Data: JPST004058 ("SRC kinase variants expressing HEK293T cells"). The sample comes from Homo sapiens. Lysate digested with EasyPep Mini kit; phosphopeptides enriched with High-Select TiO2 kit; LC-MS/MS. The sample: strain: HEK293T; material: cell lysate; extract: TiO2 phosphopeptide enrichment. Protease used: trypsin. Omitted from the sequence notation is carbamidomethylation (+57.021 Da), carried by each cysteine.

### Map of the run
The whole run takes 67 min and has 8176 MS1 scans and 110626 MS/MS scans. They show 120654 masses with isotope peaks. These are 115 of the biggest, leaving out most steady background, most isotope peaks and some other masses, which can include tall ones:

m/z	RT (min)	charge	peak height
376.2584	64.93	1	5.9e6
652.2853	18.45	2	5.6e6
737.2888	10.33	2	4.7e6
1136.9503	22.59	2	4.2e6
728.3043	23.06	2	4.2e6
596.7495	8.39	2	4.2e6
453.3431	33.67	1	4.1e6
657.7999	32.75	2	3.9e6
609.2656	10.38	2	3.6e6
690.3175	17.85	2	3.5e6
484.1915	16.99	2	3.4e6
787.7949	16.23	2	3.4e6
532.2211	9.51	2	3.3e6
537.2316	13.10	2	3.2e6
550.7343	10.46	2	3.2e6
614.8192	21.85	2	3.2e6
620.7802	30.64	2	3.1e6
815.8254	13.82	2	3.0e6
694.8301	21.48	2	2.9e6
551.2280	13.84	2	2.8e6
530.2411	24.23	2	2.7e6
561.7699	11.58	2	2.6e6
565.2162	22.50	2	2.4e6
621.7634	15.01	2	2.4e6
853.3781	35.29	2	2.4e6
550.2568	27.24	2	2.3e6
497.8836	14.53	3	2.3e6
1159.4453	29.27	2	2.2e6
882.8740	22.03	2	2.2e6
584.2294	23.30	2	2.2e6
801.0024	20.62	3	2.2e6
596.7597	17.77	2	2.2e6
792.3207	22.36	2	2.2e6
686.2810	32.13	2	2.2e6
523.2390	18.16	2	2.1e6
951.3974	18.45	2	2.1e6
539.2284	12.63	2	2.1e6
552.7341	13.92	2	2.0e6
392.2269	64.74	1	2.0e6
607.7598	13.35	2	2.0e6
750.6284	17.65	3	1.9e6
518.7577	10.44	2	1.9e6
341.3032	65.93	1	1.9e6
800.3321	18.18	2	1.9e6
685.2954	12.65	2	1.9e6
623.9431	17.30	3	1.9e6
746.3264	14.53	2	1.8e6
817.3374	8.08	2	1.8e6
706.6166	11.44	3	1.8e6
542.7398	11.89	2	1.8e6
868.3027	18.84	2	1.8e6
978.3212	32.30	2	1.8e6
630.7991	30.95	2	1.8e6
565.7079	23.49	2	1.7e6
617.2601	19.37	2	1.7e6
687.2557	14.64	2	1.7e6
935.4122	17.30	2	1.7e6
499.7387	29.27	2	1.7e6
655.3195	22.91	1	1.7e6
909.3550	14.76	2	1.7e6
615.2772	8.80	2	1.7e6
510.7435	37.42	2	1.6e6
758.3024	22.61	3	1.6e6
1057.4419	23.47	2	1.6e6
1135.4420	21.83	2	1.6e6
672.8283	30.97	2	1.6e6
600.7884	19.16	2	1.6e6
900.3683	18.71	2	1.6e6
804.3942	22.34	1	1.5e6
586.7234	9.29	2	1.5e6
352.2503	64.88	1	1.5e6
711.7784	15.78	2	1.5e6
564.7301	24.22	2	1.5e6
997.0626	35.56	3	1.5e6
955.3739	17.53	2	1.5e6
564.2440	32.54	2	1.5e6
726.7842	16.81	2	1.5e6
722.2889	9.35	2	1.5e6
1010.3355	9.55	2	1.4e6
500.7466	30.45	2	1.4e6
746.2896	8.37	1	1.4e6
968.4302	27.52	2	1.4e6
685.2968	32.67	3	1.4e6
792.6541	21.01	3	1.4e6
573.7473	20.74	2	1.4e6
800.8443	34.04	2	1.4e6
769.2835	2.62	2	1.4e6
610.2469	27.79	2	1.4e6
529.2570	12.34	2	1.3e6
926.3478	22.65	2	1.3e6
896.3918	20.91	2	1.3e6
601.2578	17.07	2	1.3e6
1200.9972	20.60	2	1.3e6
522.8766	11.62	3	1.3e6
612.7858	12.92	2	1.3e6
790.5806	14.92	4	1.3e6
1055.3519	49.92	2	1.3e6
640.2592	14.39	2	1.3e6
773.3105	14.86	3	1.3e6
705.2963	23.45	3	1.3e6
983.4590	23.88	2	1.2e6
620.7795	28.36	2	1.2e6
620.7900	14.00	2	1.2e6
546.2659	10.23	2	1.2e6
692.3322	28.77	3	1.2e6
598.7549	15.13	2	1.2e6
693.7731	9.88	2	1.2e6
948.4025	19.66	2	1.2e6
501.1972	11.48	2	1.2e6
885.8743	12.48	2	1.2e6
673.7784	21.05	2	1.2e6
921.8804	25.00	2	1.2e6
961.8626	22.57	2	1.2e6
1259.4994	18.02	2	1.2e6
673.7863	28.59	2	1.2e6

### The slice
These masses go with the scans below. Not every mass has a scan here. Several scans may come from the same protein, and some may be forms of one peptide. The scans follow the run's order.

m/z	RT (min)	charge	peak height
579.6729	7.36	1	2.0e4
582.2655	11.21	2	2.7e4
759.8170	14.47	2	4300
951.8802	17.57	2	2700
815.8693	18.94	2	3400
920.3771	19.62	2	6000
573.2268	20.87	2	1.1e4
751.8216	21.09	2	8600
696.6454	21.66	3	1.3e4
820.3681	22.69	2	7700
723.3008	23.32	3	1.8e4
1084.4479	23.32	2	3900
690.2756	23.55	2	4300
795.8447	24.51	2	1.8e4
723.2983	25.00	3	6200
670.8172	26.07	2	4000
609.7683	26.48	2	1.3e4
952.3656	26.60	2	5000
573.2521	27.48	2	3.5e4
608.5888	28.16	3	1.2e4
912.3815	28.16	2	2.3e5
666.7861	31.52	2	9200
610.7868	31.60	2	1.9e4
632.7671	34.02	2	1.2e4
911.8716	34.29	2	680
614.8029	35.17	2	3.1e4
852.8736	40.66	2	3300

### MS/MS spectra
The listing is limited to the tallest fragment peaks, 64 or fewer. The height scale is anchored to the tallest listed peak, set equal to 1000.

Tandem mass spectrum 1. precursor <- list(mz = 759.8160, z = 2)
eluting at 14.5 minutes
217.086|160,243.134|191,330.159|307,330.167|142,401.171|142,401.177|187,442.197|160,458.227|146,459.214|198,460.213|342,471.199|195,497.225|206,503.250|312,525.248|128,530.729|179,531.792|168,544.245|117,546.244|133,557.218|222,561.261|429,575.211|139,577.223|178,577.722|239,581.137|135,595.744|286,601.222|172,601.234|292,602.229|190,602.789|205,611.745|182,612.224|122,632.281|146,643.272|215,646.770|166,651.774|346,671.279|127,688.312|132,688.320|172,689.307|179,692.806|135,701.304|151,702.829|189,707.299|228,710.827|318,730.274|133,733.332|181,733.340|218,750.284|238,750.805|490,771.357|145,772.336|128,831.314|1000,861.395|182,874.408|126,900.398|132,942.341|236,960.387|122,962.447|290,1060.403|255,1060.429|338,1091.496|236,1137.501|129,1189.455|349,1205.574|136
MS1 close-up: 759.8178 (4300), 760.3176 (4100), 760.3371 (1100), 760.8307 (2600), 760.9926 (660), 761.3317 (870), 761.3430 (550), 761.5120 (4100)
Proposed sequence: SEIETQTEGS[Phospho]TEK
Confidence: 55%
Could also be: SEIETQTEGST[Phospho]EK (40%)
Protein: Optineurin (OPTN, Q96CV9)
Marked peaks (first sequence): y5 = 601.22; y6 +E = 730.27; y7 +T = 831.31; y9 +TQ = 1060.43; y10 +E = 1189.46; y11(2+) +I = 651.77; b2 +SE = 217.09; b3 +I = 330.17; b4 +E = 459.21; b6 +TQ = 688.31; y5-H3PO4 = 503.25; y6-H3PO4 = 632.28; y7-H3PO4 = 733.33; y8-H3PO4 = 861.40; y8-NH3 = 942.34; y9-H3PO4 = 962.45; y10-H3PO4 = 1091.50; y10-H3PO4(2+) = 546.24; y11-H3PO4(2+) = 602.79; y11-NH3(2+) = 643.27; y12-H2O(2+) = 707.30; b6-NH3 = 671.28; b7-H2O = 771.36; b7-NH3 = 772.34; b8-H2O = 900.40; p-H3PO4(2+) = 710.83; p-H2O(2+) = 750.81; int EI = 243.13

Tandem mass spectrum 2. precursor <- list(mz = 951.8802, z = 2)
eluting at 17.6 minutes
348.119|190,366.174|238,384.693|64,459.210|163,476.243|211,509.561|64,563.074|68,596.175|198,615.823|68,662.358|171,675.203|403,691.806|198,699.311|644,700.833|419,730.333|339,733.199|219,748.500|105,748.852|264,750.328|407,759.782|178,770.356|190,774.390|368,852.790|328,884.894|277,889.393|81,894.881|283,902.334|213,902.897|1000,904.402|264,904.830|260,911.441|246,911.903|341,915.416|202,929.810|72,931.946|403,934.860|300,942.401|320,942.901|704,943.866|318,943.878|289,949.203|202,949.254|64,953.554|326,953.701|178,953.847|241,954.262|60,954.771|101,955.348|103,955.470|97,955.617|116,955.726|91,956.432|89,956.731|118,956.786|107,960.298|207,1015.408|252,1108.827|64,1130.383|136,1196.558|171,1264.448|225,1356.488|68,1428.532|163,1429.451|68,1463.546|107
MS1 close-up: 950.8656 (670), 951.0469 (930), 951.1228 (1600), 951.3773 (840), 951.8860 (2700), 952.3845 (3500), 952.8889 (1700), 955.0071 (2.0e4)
Proposed sequence: Y[Phospho]FDGSGGNNHAVEHYR
Confidence: 80%
Could also be: YFDGS[Phospho]GGNNHAVEHYR (5%)
Protein: Ubiquitin carboxyl-terminal hydrolase 5 (USP5, P45974)
Marked peaks (first sequence): y6 = 774.39; y7 +H = 911.44; y10 +GNN = 1196.56; y13(2+) +GSG = 699.31; b13 = 1428.53; p-H3PO4(2+) = 902.90

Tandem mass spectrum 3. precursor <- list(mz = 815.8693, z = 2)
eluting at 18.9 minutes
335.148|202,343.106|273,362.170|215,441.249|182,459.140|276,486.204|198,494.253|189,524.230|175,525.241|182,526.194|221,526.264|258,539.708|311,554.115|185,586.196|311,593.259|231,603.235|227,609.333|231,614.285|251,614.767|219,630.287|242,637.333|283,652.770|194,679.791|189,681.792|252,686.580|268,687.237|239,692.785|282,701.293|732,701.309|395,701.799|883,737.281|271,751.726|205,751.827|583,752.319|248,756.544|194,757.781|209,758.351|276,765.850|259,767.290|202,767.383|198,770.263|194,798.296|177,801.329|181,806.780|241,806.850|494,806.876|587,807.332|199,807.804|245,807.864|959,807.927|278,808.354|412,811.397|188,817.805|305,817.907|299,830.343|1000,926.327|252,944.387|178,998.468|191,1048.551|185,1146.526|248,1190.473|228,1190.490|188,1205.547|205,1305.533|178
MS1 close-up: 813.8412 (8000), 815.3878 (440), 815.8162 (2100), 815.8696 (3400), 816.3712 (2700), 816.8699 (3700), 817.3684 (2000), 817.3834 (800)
Proposed sequence: KTPNPANQY[Phospho]QFDK
Confidence: 90%
Could also be: nothing close
Protein: THO complex subunit 5 (THOC5, Q13769)
Marked peaks: y9 = 1190.49; y10(2+) +N = 652.77; y11(2+) +P = 701.29; y12(2+) +T = 751.83; b4 = 441.25; b6 +PA = 609.33; y11-NH3(2+) = 692.79; p-H2O(2+) = 806.85; y11(2+) 13C = 701.80

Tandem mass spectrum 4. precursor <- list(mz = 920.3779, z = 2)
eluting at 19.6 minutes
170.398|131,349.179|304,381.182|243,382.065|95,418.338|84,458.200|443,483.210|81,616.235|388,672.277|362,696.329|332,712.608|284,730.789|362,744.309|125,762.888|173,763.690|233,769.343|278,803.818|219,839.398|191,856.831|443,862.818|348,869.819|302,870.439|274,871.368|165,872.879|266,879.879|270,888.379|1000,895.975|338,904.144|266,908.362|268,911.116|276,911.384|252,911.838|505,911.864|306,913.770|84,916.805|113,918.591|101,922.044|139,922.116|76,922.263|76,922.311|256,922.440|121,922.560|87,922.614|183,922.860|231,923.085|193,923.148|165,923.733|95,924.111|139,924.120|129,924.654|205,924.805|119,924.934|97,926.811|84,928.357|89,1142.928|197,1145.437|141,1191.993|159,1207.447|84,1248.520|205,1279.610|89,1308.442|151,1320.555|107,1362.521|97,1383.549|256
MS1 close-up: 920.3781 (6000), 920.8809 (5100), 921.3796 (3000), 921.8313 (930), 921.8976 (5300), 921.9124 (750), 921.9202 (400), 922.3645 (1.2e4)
Proposed sequence: GREDES[Phospho]YNISEVM[Oxidation]SK
Confidence: 50%
Could also be: GREDESY[Phospho]NISEVM[Oxidation]SK (40%)
Protein: Lymphoid-specific helicase (HELLS, Q9NRZ9)
Marked peaks (first sequence): y3 +M[Oxidation]SK = 381.18; y6 +SEV = 696.33; b4 = 458.20; b10(2+) = 616.24; b13(2+) +EVM[Oxidation] = 803.82; p-CH4SO(2+) = 888.38; p-H2O(2+) = 911.38; p-NH3(2+) = 911.86

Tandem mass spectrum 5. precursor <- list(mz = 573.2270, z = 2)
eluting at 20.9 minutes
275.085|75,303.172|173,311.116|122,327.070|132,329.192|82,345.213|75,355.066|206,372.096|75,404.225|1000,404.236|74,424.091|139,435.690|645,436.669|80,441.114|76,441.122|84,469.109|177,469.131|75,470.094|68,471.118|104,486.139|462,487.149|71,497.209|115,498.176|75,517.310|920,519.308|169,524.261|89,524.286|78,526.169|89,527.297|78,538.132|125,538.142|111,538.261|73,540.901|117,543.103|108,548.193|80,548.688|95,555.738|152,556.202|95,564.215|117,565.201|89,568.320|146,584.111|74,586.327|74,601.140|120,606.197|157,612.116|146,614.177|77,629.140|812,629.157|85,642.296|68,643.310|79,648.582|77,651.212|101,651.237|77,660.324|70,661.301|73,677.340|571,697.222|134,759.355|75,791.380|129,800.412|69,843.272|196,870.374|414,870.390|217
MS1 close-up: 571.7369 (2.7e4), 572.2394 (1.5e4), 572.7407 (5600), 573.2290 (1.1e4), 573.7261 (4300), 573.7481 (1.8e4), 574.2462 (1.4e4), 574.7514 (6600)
Proposed sequence: [Gln->pyro-Glu]-QY[Phospho]NCLTQR
Confidence: 99%
Could also be: nothing close
Protein: Probable U3 small nucleolar RNA-associated protein 11 (UTP11, Q9Y3A2)
Marked peaks: y2 +QR = 303.17; y3 +T = 404.23; y4 +L = 517.31; y5 +C = 677.34; y6 +N = 791.38; b2 +[Gln->pyro-Glu]-QY[Phospho] = 355.07; b3 +N = 469.11; b4 +C = 629.14; b6 +LT = 843.27; y5-NH3 = 660.32; b4-NH3 = 612.12; a2 = 327.07; a3 = 441.11; p-H2O(2+) = 564.22

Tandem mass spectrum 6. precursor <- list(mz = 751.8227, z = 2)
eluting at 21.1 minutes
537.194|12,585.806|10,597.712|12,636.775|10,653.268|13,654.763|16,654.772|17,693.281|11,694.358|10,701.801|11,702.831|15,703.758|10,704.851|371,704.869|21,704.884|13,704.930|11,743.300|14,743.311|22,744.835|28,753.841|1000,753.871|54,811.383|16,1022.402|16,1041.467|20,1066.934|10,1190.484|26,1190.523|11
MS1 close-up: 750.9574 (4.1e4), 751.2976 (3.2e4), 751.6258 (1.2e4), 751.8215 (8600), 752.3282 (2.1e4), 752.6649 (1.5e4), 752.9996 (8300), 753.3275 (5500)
Proposed sequence: TPNPANQY[Phospho]QFDK
Confidence: 60%
Could also be: nothing close
Protein: THO complex subunit 5 (THOC5, Q13769), if the peptide is right
Marked peaks: y7 = 1022.40; y9 +PA = 1190.48; p-H3PO4(2+) = 702.83; p-NH3(2+) = 743.31

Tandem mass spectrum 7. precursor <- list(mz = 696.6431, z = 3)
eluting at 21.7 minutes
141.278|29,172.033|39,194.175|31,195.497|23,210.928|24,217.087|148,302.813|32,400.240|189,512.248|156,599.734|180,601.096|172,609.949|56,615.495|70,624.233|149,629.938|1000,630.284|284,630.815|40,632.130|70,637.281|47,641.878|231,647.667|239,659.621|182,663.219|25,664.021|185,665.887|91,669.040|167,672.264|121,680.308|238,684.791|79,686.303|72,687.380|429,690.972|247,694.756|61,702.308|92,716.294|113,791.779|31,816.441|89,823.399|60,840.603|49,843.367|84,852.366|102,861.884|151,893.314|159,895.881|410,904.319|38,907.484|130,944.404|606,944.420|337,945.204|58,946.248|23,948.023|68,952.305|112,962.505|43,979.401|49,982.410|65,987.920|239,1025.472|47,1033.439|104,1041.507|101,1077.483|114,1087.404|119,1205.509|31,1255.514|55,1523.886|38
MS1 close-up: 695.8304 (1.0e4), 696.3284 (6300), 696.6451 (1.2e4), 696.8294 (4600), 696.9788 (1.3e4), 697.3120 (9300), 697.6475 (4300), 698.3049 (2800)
Proposed sequence: LSPSTSGPHSHDY[Phospho]LPQER
Confidence: 60%
Could also be: nothing close
Protein: Helicase MOV-10 (MOV10, Q9HCE1), if the peptide is right
Marked peaks: y14(2+) = 852.37; y15(2+) +S = 895.88; y16(2+) +P = 944.40; y16(3+) = 629.94; y17(2+) +S = 987.92; y4-NH3 = 512.25; y7-H2O = 982.41; y14-H2O(2+) = 843.37; y17-NH3(2+) = 979.40; p-NH3(3+) = 690.97

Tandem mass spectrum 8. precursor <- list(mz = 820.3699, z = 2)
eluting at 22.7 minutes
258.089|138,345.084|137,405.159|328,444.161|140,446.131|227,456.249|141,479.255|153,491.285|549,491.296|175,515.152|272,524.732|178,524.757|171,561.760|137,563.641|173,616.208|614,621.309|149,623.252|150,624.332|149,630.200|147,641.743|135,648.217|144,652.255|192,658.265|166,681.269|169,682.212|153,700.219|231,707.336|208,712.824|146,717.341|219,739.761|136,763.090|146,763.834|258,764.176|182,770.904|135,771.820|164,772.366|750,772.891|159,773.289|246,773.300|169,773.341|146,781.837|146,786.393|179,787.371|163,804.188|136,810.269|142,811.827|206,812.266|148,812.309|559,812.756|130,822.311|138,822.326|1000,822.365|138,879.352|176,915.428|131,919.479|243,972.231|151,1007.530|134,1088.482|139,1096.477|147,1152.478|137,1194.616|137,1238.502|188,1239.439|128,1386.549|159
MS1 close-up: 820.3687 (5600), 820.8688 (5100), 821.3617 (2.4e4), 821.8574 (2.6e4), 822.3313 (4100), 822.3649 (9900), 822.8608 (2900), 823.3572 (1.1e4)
Proposed sequence: TY[Phospho]TSTSNNSISGSLK
Confidence: 85%
Could also be: nothing close
Protein: Protein AF-10 (MLLT10, P55197)
Marked peaks: y5 = 491.29; y9 = 919.48; y12 +STS = 1194.62; b2 +TY[Phospho] = 345.08; b3 +T = 446.13; b4-H2O = 515.15; b5-H2O = 616.21

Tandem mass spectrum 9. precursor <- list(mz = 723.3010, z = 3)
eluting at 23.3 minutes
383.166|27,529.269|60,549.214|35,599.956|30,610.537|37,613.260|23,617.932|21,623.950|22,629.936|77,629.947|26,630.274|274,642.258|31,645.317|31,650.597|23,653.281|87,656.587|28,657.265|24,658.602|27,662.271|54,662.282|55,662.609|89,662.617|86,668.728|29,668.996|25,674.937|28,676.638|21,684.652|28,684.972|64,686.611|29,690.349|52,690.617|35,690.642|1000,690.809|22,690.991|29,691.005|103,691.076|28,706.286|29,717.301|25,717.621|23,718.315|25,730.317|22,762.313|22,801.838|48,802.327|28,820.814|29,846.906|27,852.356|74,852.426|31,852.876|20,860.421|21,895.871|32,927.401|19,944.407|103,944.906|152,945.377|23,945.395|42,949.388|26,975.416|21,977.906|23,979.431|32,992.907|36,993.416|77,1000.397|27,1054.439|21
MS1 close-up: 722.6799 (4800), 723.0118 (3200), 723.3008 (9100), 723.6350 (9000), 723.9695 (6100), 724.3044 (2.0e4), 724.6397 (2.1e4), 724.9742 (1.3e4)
Proposed sequence: LS[Phospho]PSTSGPHSHDY[Phospho]LPQER
Confidence: 90%
Could also be: nothing close
Protein: Helicase MOV-10 (MOV10, Q9HCE1)
Marked peaks: y4 = 529.27; y7 +DY[Phospho]L = 1000.40; y13(2+) = 801.84; y14(2+) +T = 852.36; y15(2+) +S = 895.87; y16(2+) +P = 944.41; y16(3+) = 629.94; b12(2+) = 642.26; p-H3PO4(3+) = 690.64; p-H2O(3+) = 717.30; p-NH3(3+) = 717.62; y16(2+) 13C = 944.91

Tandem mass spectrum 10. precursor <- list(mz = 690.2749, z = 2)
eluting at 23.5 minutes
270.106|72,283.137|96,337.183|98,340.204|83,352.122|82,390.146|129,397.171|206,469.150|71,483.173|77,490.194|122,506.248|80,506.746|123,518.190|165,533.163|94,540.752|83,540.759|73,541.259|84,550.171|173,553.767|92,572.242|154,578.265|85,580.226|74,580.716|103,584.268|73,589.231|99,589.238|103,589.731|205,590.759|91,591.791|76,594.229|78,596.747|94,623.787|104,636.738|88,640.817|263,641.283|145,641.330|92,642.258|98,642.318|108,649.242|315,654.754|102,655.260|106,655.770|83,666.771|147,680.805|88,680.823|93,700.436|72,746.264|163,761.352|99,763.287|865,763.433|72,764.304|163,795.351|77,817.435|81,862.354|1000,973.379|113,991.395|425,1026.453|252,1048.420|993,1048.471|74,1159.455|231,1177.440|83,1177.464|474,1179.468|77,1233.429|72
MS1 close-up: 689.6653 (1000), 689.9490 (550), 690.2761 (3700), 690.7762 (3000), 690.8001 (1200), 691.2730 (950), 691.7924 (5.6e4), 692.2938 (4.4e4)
Proposed sequence: AMEGEVNVCY[Phospho]K
Confidence: 99%
Could also be: nothing close
Protein: THO complex subunit 5 (THOC5, Q13769)
Marked peaks: y2 +Y[Phospho]K = 390.15; y3 +C = 550.17; y4 +V = 649.24; y5 +N = 763.29; y6 +V = 862.35; y7 +E = 991.40; y8 +G = 1048.42; y9 +E = 1177.46; y9(2+) = 589.23; y10(2+) +M = 654.75; b5 = 518.19; b10 = 1233.43; y5-NH3 = 746.26; y9-H2O = 1159.46; y9-H2O(2+) = 580.23; y9-NH3(2+) = 580.72; b9-NH3 = 973.38; a5 = 490.19; p-H3PO4(2+) = 641.28; y10(2+) 13C = 655.26

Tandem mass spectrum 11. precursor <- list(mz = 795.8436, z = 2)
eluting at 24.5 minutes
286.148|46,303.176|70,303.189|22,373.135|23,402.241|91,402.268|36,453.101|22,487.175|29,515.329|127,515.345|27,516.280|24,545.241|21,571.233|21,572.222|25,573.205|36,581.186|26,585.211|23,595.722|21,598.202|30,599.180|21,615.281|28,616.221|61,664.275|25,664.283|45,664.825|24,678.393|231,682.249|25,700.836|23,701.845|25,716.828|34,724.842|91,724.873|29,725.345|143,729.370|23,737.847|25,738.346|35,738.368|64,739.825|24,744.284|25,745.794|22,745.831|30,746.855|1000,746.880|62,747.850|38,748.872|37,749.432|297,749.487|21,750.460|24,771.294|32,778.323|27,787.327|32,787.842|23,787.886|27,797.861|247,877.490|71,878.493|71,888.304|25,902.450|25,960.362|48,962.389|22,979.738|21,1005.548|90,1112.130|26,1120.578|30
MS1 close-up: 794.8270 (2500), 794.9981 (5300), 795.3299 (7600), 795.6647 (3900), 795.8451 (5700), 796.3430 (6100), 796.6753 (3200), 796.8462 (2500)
Proposed sequence: TS[Phospho]DSDQQAYLVQR
Confidence: 45%
Could also be: TSDS[Phospho]DQQAYLVQR (40%); T[Phospho]SDSDQQAYLVQR (15%)
Protein: Optineurin (OPTN, Q96CV9)
Marked peaks (first sequence): y2 +QR = 303.18; y3 +V = 402.24; y4 +L = 515.33; y5 +Y = 678.39; y6 +A = 749.43; y7 +Q = 877.49; y8 +Q = 1005.55; y9 +D = 1120.58; y2-NH3 = 286.15; b4-H3PO4 = 373.14; b4-H2O = 453.10; b6-H3PO4 = 616.22; b7-H3PO4 = 744.28; p-H3PO4(2+) = 746.86; p-NH3(2+) = 787.33; y7 13C = 878.49

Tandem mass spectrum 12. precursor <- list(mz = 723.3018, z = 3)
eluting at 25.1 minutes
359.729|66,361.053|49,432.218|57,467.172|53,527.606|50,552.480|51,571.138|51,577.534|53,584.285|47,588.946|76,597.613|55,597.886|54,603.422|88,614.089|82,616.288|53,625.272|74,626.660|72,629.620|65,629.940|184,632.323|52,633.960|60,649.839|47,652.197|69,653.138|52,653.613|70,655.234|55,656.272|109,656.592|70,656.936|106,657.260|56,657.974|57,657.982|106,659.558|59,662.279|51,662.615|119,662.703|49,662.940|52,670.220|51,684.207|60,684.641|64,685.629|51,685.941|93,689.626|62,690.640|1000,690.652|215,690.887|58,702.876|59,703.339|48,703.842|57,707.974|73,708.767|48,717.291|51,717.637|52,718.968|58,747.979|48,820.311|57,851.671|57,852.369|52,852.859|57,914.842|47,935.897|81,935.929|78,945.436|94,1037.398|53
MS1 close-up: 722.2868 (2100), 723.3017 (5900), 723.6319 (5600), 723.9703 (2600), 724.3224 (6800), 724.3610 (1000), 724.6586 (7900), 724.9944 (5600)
Proposed sequence: LS[Phospho]PSTSGPHSHDY[Phospho]LPQER
Confidence: 30%
Could also be: LSPS[Phospho]TSGPHSHDY[Phospho]LPQER (10%); LSPSTSGPHS[Phospho]HDY[Phospho]LPQER (5%)
Protein: Helicase MOV-10 (MOV10, Q9HCE1), if the peptide is right
Marked peaks (first sequence): y3 +QER = 432.22; y14(2+) = 852.37; y16(3+) +PS = 629.94; b14(2+) = 820.31; y16-NH3(2+) = 935.90; p-H3PO4(3+) = 690.64; p-H2O(3+) = 717.29; p-NH3(3+) = 717.64

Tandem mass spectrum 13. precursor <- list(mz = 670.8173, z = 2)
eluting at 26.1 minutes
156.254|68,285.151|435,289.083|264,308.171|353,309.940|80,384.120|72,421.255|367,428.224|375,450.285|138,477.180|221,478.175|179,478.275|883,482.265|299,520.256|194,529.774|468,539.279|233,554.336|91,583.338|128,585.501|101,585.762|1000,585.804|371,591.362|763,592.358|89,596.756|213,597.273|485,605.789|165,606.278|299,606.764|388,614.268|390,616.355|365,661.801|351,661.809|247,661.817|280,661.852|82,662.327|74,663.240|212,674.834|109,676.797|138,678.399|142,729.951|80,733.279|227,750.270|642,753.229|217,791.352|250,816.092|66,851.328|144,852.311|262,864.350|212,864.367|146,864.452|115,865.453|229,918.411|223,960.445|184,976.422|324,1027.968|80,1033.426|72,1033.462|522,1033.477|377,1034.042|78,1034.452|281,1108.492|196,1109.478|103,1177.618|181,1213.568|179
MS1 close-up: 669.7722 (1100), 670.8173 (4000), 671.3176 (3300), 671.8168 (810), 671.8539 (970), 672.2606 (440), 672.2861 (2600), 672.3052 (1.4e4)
Proposed sequence: LGHGLLSGEY[Phospho]SK
Confidence: 99%
Could also be: nothing close
Protein: Ubiquitin carboxyl-terminal hydrolase 5 (USP5, P45974)
Marked peaks: y3 +Y[Phospho]SK = 477.18; y5 +GE = 663.24; y6 +S = 750.27; y8 +LL = 976.42; y9 +G = 1033.46; y10(2+) +H = 585.76; y11(2+) +G = 614.27; b3 +LGH = 308.17; b5 +GL = 478.28; b6 +L = 591.36; b7 +S = 678.40; b9 +GE = 864.45; a5 = 450.29; p-H2O(2+) = 661.81; int HGLL = 421.26

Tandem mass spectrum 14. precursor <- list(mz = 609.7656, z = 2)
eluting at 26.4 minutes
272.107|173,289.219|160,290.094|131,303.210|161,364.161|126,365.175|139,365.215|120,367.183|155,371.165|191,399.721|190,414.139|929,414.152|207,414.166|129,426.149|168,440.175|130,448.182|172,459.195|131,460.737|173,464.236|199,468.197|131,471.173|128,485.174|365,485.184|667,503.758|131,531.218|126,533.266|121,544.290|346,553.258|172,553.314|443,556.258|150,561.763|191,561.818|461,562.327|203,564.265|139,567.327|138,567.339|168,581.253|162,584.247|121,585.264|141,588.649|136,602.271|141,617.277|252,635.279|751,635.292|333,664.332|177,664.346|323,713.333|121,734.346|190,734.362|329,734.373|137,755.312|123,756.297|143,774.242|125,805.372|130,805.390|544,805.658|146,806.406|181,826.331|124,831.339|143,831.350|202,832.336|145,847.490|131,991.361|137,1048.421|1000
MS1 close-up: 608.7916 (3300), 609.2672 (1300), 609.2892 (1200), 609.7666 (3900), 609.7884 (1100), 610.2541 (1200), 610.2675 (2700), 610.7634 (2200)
Proposed sequence: GIY[Phospho]AVGDVCGK
Confidence: 99%
Could also be: nothing close
Protein: Glutathione reductase, mitochondrial (GSR, P00390)
Marked peaks: y3 +CGK = 364.16; y6 +GDV = 635.28; y7 +V = 734.35; y8 +A = 805.39; y9 +Y[Phospho] = 1048.42; y10(2+) +I = 581.25; b3 +GIY[Phospho] = 414.14; b4 +A = 485.18; b5 +V = 584.25; b7 +GD = 756.30; y6-H2O = 617.28

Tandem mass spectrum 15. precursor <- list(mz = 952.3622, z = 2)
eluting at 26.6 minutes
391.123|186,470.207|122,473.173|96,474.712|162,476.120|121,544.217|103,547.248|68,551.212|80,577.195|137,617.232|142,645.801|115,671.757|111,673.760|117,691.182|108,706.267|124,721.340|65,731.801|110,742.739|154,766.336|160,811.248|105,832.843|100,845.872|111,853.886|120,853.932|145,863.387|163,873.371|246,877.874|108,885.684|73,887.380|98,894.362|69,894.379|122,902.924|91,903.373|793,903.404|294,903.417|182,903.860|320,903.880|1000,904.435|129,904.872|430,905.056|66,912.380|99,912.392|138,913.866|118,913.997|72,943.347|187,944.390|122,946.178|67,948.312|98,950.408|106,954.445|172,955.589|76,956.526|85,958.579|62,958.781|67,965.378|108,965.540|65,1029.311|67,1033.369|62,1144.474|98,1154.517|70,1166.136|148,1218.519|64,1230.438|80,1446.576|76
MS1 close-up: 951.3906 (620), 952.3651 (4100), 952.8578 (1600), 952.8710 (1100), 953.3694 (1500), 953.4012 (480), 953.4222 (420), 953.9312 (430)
Proposed sequence: GREDES[Phospho]Y[Phospho]NISEVMSK
Confidence: 20%
Could also be: GREDESY[Phospho]NIS[Phospho]EVMSK (15%); GREDESY[Phospho]NISEVMS[Phospho]K (10%); GREDESYNIS[Phospho]EVMS[Phospho]K (5%)
Protein: Lymphoid-specific helicase (HELLS, Q9NRZ9), if the peptide is right
Marked peaks (first sequence): b11-H3PO4(2+) = 671.76; p-H3PO4(2+) = 903.37; p-H2O(2+) = 943.35

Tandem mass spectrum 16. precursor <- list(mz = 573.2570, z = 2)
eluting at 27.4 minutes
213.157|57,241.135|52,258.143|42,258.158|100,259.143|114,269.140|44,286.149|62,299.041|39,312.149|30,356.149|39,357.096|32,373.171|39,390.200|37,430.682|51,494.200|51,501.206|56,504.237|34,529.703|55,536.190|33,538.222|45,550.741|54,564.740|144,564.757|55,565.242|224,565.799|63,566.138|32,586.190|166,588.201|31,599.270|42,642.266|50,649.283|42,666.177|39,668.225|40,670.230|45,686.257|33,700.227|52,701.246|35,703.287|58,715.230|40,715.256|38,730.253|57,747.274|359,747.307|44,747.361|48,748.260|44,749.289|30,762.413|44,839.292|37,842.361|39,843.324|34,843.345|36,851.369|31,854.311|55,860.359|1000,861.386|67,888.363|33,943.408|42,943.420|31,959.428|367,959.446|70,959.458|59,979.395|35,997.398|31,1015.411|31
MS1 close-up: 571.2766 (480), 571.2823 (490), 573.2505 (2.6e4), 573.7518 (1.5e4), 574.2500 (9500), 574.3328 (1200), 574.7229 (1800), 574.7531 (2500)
Proposed sequence: WVIY[Phospho]NDQK
Confidence: 99%
Could also be: nothing close
Protein: Ubiquitin carboxyl-terminal hydrolase 5 (USP5, P45974)
Marked peaks: y3 +DQK = 390.20; y5 +Y[Phospho]N = 747.27; y6 +I = 860.36; y6(2+) = 430.68; y7 +V = 959.43; b4 = 642.27; y2-NH3 = 258.14; y3-NH3 = 373.17; y5-NH3 = 730.25; y6-NH3 = 843.32; b6-NH3 = 854.31; a2 = 258.16; p-NH3(2+) = 564.74; int IY[Phospho]ND = 586.19

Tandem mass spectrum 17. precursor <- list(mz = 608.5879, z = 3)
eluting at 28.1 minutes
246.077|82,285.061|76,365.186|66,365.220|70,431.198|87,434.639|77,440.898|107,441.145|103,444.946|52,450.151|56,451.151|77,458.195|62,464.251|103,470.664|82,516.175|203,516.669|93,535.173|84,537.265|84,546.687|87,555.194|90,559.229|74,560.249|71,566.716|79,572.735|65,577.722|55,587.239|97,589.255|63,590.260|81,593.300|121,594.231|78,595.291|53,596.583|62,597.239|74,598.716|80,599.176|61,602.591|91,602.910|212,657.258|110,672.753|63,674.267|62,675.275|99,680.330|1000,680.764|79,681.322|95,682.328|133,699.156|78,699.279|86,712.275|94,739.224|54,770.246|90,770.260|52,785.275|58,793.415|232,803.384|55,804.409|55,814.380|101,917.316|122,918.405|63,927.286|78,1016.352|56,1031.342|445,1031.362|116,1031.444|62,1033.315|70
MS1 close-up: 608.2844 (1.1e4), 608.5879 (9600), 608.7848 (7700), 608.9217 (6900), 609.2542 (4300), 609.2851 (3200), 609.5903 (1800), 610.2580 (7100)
Proposed sequence: GREDESY[Phospho]NISEVMSK
Confidence: 98%
Could also be: nothing close
Protein: Lymphoid-specific helicase (HELLS, Q9NRZ9)
Marked peaks: y3 +MSK = 365.19; y4 +V = 464.25; y5 +E = 593.30; y6 +S = 680.33; y7 +I = 793.42; b4 = 458.20; b5 +E = 587.24; b6 +S = 674.27; b7 +Y[Phospho] = 917.32; b8 +N = 1031.34; b8(2+) = 516.18; b11(2+) +ISE = 680.76; y11-NH3(2+) = 675.28; b6-NH3 = 657.26; b7-H2O(2+) = 450.15; p-H2O(3+) = 602.59; p-NH3(3+) = 602.91

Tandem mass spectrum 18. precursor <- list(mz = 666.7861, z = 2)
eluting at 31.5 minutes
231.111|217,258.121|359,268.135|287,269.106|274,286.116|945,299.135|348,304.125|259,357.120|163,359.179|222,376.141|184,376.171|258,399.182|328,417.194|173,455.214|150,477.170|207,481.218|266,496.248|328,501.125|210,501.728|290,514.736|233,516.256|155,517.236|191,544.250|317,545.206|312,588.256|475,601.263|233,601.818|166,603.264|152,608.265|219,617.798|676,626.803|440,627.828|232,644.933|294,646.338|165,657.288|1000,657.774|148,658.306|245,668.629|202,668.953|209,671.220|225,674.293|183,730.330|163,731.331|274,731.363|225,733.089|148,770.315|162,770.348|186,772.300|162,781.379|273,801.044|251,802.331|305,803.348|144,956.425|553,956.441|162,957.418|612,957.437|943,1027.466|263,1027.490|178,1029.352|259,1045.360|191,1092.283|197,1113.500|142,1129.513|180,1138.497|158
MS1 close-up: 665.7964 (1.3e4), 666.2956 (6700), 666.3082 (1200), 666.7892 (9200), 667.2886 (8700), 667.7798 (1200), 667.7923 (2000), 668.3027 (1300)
Proposed sequence: [Gln->pyro-Glu]-QREFEEY[Phospho]IR
Confidence: 90%
Could also be: nothing close
Protein: Transcription elongation regulator 1 (TCERG1, O14776)
Marked peaks: b2 +[Gln->pyro-Glu]-QR = 268.14; b4 +EF = 544.25; b6 +EE = 802.33; b7 +Y[Phospho] = 1045.36; y5-NH3 = 772.30; a4 = 516.26; p-H3PO4(2+) = 617.80; p-H2O(2+) = 657.77

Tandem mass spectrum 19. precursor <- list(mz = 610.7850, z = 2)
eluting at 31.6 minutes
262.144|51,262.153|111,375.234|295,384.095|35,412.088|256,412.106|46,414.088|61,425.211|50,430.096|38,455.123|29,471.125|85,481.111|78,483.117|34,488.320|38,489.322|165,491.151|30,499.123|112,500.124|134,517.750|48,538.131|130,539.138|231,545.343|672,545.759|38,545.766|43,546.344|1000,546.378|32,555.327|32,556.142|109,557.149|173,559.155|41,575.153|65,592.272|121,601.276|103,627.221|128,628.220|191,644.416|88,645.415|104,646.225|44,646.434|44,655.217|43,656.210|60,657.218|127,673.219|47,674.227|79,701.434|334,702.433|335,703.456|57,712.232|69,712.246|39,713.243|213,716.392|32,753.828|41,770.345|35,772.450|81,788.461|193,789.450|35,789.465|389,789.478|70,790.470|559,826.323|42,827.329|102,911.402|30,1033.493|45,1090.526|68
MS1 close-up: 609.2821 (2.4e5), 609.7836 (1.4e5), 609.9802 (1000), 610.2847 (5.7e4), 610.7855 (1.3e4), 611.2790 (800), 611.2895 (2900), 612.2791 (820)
Proposed sequence: not identified

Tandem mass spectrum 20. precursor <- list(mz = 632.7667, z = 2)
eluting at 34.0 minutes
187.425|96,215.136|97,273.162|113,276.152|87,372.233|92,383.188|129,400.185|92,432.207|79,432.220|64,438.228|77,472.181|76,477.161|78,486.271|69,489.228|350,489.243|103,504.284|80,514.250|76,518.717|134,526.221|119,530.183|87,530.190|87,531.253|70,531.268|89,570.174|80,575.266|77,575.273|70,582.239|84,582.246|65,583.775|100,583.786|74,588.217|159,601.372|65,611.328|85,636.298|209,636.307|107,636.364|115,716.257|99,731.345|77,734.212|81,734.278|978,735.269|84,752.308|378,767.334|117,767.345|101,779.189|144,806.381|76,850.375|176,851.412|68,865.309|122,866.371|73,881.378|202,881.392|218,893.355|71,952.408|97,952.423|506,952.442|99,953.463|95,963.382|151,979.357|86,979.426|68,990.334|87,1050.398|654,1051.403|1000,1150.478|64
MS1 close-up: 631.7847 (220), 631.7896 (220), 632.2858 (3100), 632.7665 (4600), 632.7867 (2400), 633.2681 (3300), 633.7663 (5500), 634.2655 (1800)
Proposed sequence: TIANMFGS[Phospho]SEK
Confidence: 65%
Could also be: TIANMFGSS[Phospho]EK (35%)
Protein: Lymphoid-specific helicase (HELLS, Q9NRZ9)
Marked peaks (first sequence): y2 +EK = 276.15; y4 +S[Phospho]S = 530.18; y6 +FG = 734.28; y7 +M = 865.31; y8 +N = 979.36; y9 +A = 1050.40; y10(2+) +I = 582.25; b2 +TI = 215.14; b5 +ANM = 531.25; y4-H3PO4 = 432.21; y5-H3PO4 = 489.23; y5-NH3 = 570.17; y6-H3PO4 = 636.30; y6-H2O = 716.26; y7-H3PO4 = 767.33; y8-H3PO4 = 881.38; y9-H3PO4 = 952.42; b4-NH3 = 383.19; p-H3PO4(2+) = 583.78

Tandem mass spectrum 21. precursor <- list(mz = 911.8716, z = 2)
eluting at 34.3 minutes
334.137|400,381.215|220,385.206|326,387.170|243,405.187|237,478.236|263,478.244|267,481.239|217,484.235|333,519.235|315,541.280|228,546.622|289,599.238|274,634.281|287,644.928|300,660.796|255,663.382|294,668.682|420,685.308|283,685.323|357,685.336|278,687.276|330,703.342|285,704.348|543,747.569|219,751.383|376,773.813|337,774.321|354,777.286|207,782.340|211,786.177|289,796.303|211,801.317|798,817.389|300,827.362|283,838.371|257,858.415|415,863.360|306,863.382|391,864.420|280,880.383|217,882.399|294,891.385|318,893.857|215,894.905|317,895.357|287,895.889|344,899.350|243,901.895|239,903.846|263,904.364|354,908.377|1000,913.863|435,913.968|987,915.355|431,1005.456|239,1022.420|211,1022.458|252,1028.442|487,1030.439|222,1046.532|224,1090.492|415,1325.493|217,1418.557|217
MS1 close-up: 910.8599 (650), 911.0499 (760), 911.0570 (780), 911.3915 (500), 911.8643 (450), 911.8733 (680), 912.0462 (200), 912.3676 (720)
Proposed sequence: EFGATECINPQDFS[Phospho]K
Confidence: 99%
Could also be: nothing close
Protein: Alcohol dehydrogenase class-3 (ADH5, P11766)
Marked peaks: y6 = 801.32; y7 +N = 915.36; y8 +I = 1028.44; y11 +TEC = 1418.56; y13(2+) +GA = 773.81; b3 +EFG = 334.14; b8 = 908.38; b9 +N = 1022.42; y6-H3PO4 = 703.34; y7-H3PO4 = 817.39; y9-H3PO4 = 1090.49; y11-H3PO4(2+) = 660.80; b4-H2O = 387.17; b7-H2O = 777.29; a8 = 880.38; y13(2+) 13C = 774.32

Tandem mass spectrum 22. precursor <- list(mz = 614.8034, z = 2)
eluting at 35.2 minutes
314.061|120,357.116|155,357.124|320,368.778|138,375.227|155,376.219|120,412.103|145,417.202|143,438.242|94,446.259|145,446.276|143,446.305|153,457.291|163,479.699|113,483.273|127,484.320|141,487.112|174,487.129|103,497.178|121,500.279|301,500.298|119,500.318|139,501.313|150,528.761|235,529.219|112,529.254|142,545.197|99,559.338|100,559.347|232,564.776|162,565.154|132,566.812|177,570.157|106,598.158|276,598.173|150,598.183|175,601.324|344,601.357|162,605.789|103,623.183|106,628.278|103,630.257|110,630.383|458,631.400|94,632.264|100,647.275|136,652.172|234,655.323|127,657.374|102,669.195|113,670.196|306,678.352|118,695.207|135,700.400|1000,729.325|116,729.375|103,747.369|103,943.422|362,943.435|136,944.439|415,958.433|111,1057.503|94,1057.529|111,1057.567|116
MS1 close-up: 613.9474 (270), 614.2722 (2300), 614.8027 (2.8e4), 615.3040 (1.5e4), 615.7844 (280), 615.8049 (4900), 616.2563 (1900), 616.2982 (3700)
Proposed sequence: TALY[Phospho]VTPLDR
Confidence: 99%
Could also be: nothing close
Protein: CGG triplet repeat-binding protein 1 (CGGBP1, Q9UFW8)
Marked peaks: y4 = 500.28; y5 +T = 601.32; y6 +V = 700.40; y7 +Y[Phospho] = 943.42; y8(2+) +L = 528.76; b5 = 628.28; b6 +T = 729.33; p-H2O(2+) = 605.79

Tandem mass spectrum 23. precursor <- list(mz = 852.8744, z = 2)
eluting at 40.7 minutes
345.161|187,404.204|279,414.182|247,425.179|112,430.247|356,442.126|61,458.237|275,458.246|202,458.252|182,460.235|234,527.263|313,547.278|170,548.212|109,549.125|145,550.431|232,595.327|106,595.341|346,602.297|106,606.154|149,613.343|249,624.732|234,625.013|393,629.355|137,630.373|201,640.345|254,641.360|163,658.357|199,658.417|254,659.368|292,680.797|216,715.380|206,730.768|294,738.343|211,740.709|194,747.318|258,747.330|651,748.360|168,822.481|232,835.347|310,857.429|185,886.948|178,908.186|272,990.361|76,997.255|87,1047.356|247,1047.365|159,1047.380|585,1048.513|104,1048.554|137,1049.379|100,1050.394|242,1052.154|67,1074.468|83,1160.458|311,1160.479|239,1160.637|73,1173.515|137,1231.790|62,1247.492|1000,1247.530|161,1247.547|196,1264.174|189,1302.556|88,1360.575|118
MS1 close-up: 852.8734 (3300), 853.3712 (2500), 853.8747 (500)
Proposed sequence: ACLISLGY[Phospho]DVENDR
Confidence: 90%
Could also be: nothing close
Protein: Alpha-actinin-4 (ACTN4, O43707)
Marked peaks: y6 = 747.33; y7 +Y[Phospho] = 990.36; y8 +G = 1047.38; y9 +L = 1160.46; y10 +S = 1247.49; y11 +I = 1360.58; y11(2+) = 680.80; b3 +ACL = 345.16; b4 +I = 458.25; b6 +SL = 658.36; b7 +G = 715.38; b5-H2O = 527.26; b6-H2O = 640.35; a4 = 430.25

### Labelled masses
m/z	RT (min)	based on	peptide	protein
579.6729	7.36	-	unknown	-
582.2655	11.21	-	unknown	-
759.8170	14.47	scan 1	SEIETQTEGS[Phospho]TEK (site uncertain)	OPTN
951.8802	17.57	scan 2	Y[Phospho]FDGSGGNNHAVEHYR (site uncertain)	USP5
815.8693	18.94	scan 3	KTPNPANQY[Phospho]QFDK	THOC5
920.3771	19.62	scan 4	GREDES[Phospho]YNISEVM[Oxidation]SK (site uncertain)	HELLS
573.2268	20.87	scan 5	[Gln->pyro-Glu]-QY[Phospho]NCLTQR	UTP11
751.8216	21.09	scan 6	TPNPANQY[Phospho]QFDK (uncertain)	THOC5, if the peptide is right
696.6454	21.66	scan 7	LSPSTSGPHSHDY[Phospho]LPQER (uncertain)	MOV10, if the peptide is right
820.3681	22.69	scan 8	TY[Phospho]TSTSNNSISGSLK	MLLT10
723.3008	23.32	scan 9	LS[Phospho]PSTSGPHSHDY[Phospho]LPQER	MOV10
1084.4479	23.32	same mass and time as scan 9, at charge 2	LS[Phospho]PSTSGPHSHDY[Phospho]LPQER	MOV10
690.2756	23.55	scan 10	AMEGEVNVCY[Phospho]K	THOC5
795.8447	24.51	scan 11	TS[Phospho]DSDQQAYLVQR (site uncertain)	OPTN
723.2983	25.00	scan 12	LS[Phospho]PSTSGPHSHDY[Phospho]LPQER (only a guess)	MOV10, if the peptide is right
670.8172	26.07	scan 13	LGHGLLSGEY[Phospho]SK	USP5
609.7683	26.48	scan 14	GIY[Phospho]AVGDVCGK	GSR
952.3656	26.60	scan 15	GREDES[Phospho]Y[Phospho]NISEVMSK (only a guess)	HELLS, if the peptide is right
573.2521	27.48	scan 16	WVIY[Phospho]NDQK	USP5
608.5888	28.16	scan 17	GREDESY[Phospho]NISEVMSK	HELLS
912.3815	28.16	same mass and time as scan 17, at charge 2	GREDESY[Phospho]NISEVMSK	HELLS
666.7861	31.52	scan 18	[Gln->pyro-Glu]-QREFEEY[Phospho]IR	TCERG1
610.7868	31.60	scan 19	unknown	-
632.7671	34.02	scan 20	TIANMFGS[Phospho]SEK (site uncertain)	HELLS
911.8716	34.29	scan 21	EFGATECINPQDFS[Phospho]K	ADH5
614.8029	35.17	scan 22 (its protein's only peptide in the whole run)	TALY[Phospho]VTPLDR	CGGBP1 (rests on one peptide)
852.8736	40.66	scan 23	ACLISLGY[Phospho]DVENDR	ACTN4

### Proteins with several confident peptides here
- Scans 1 and 11: 2 peptides of Optineurin (OPTN, Q96CV9). These scans cover residues 272-284 and 525-537 of its 577 residues.
- Scans 2, 13 and 16: 3 peptides of Ubiquitin carboxyl-terminal hydrolase 5 (USP5, P45974). These scans cover residues 223-238, 380-391 and 829-836 of its 858 residues.
- Scans 3 and 10: 2 peptides of THO complex subunit 5 (THOC5, Q13769). These scans cover residues 412-424 and 600-610 of its 683 residues. Scan 6 may belong here too.
- Scans 4, 17 and 20: 2 peptides of Lymphoid-specific helicase (HELLS, Q9NRZ9). These scans cover residues 130-144 and 487-497 of its 838 residues. Scan 15 may belong here too.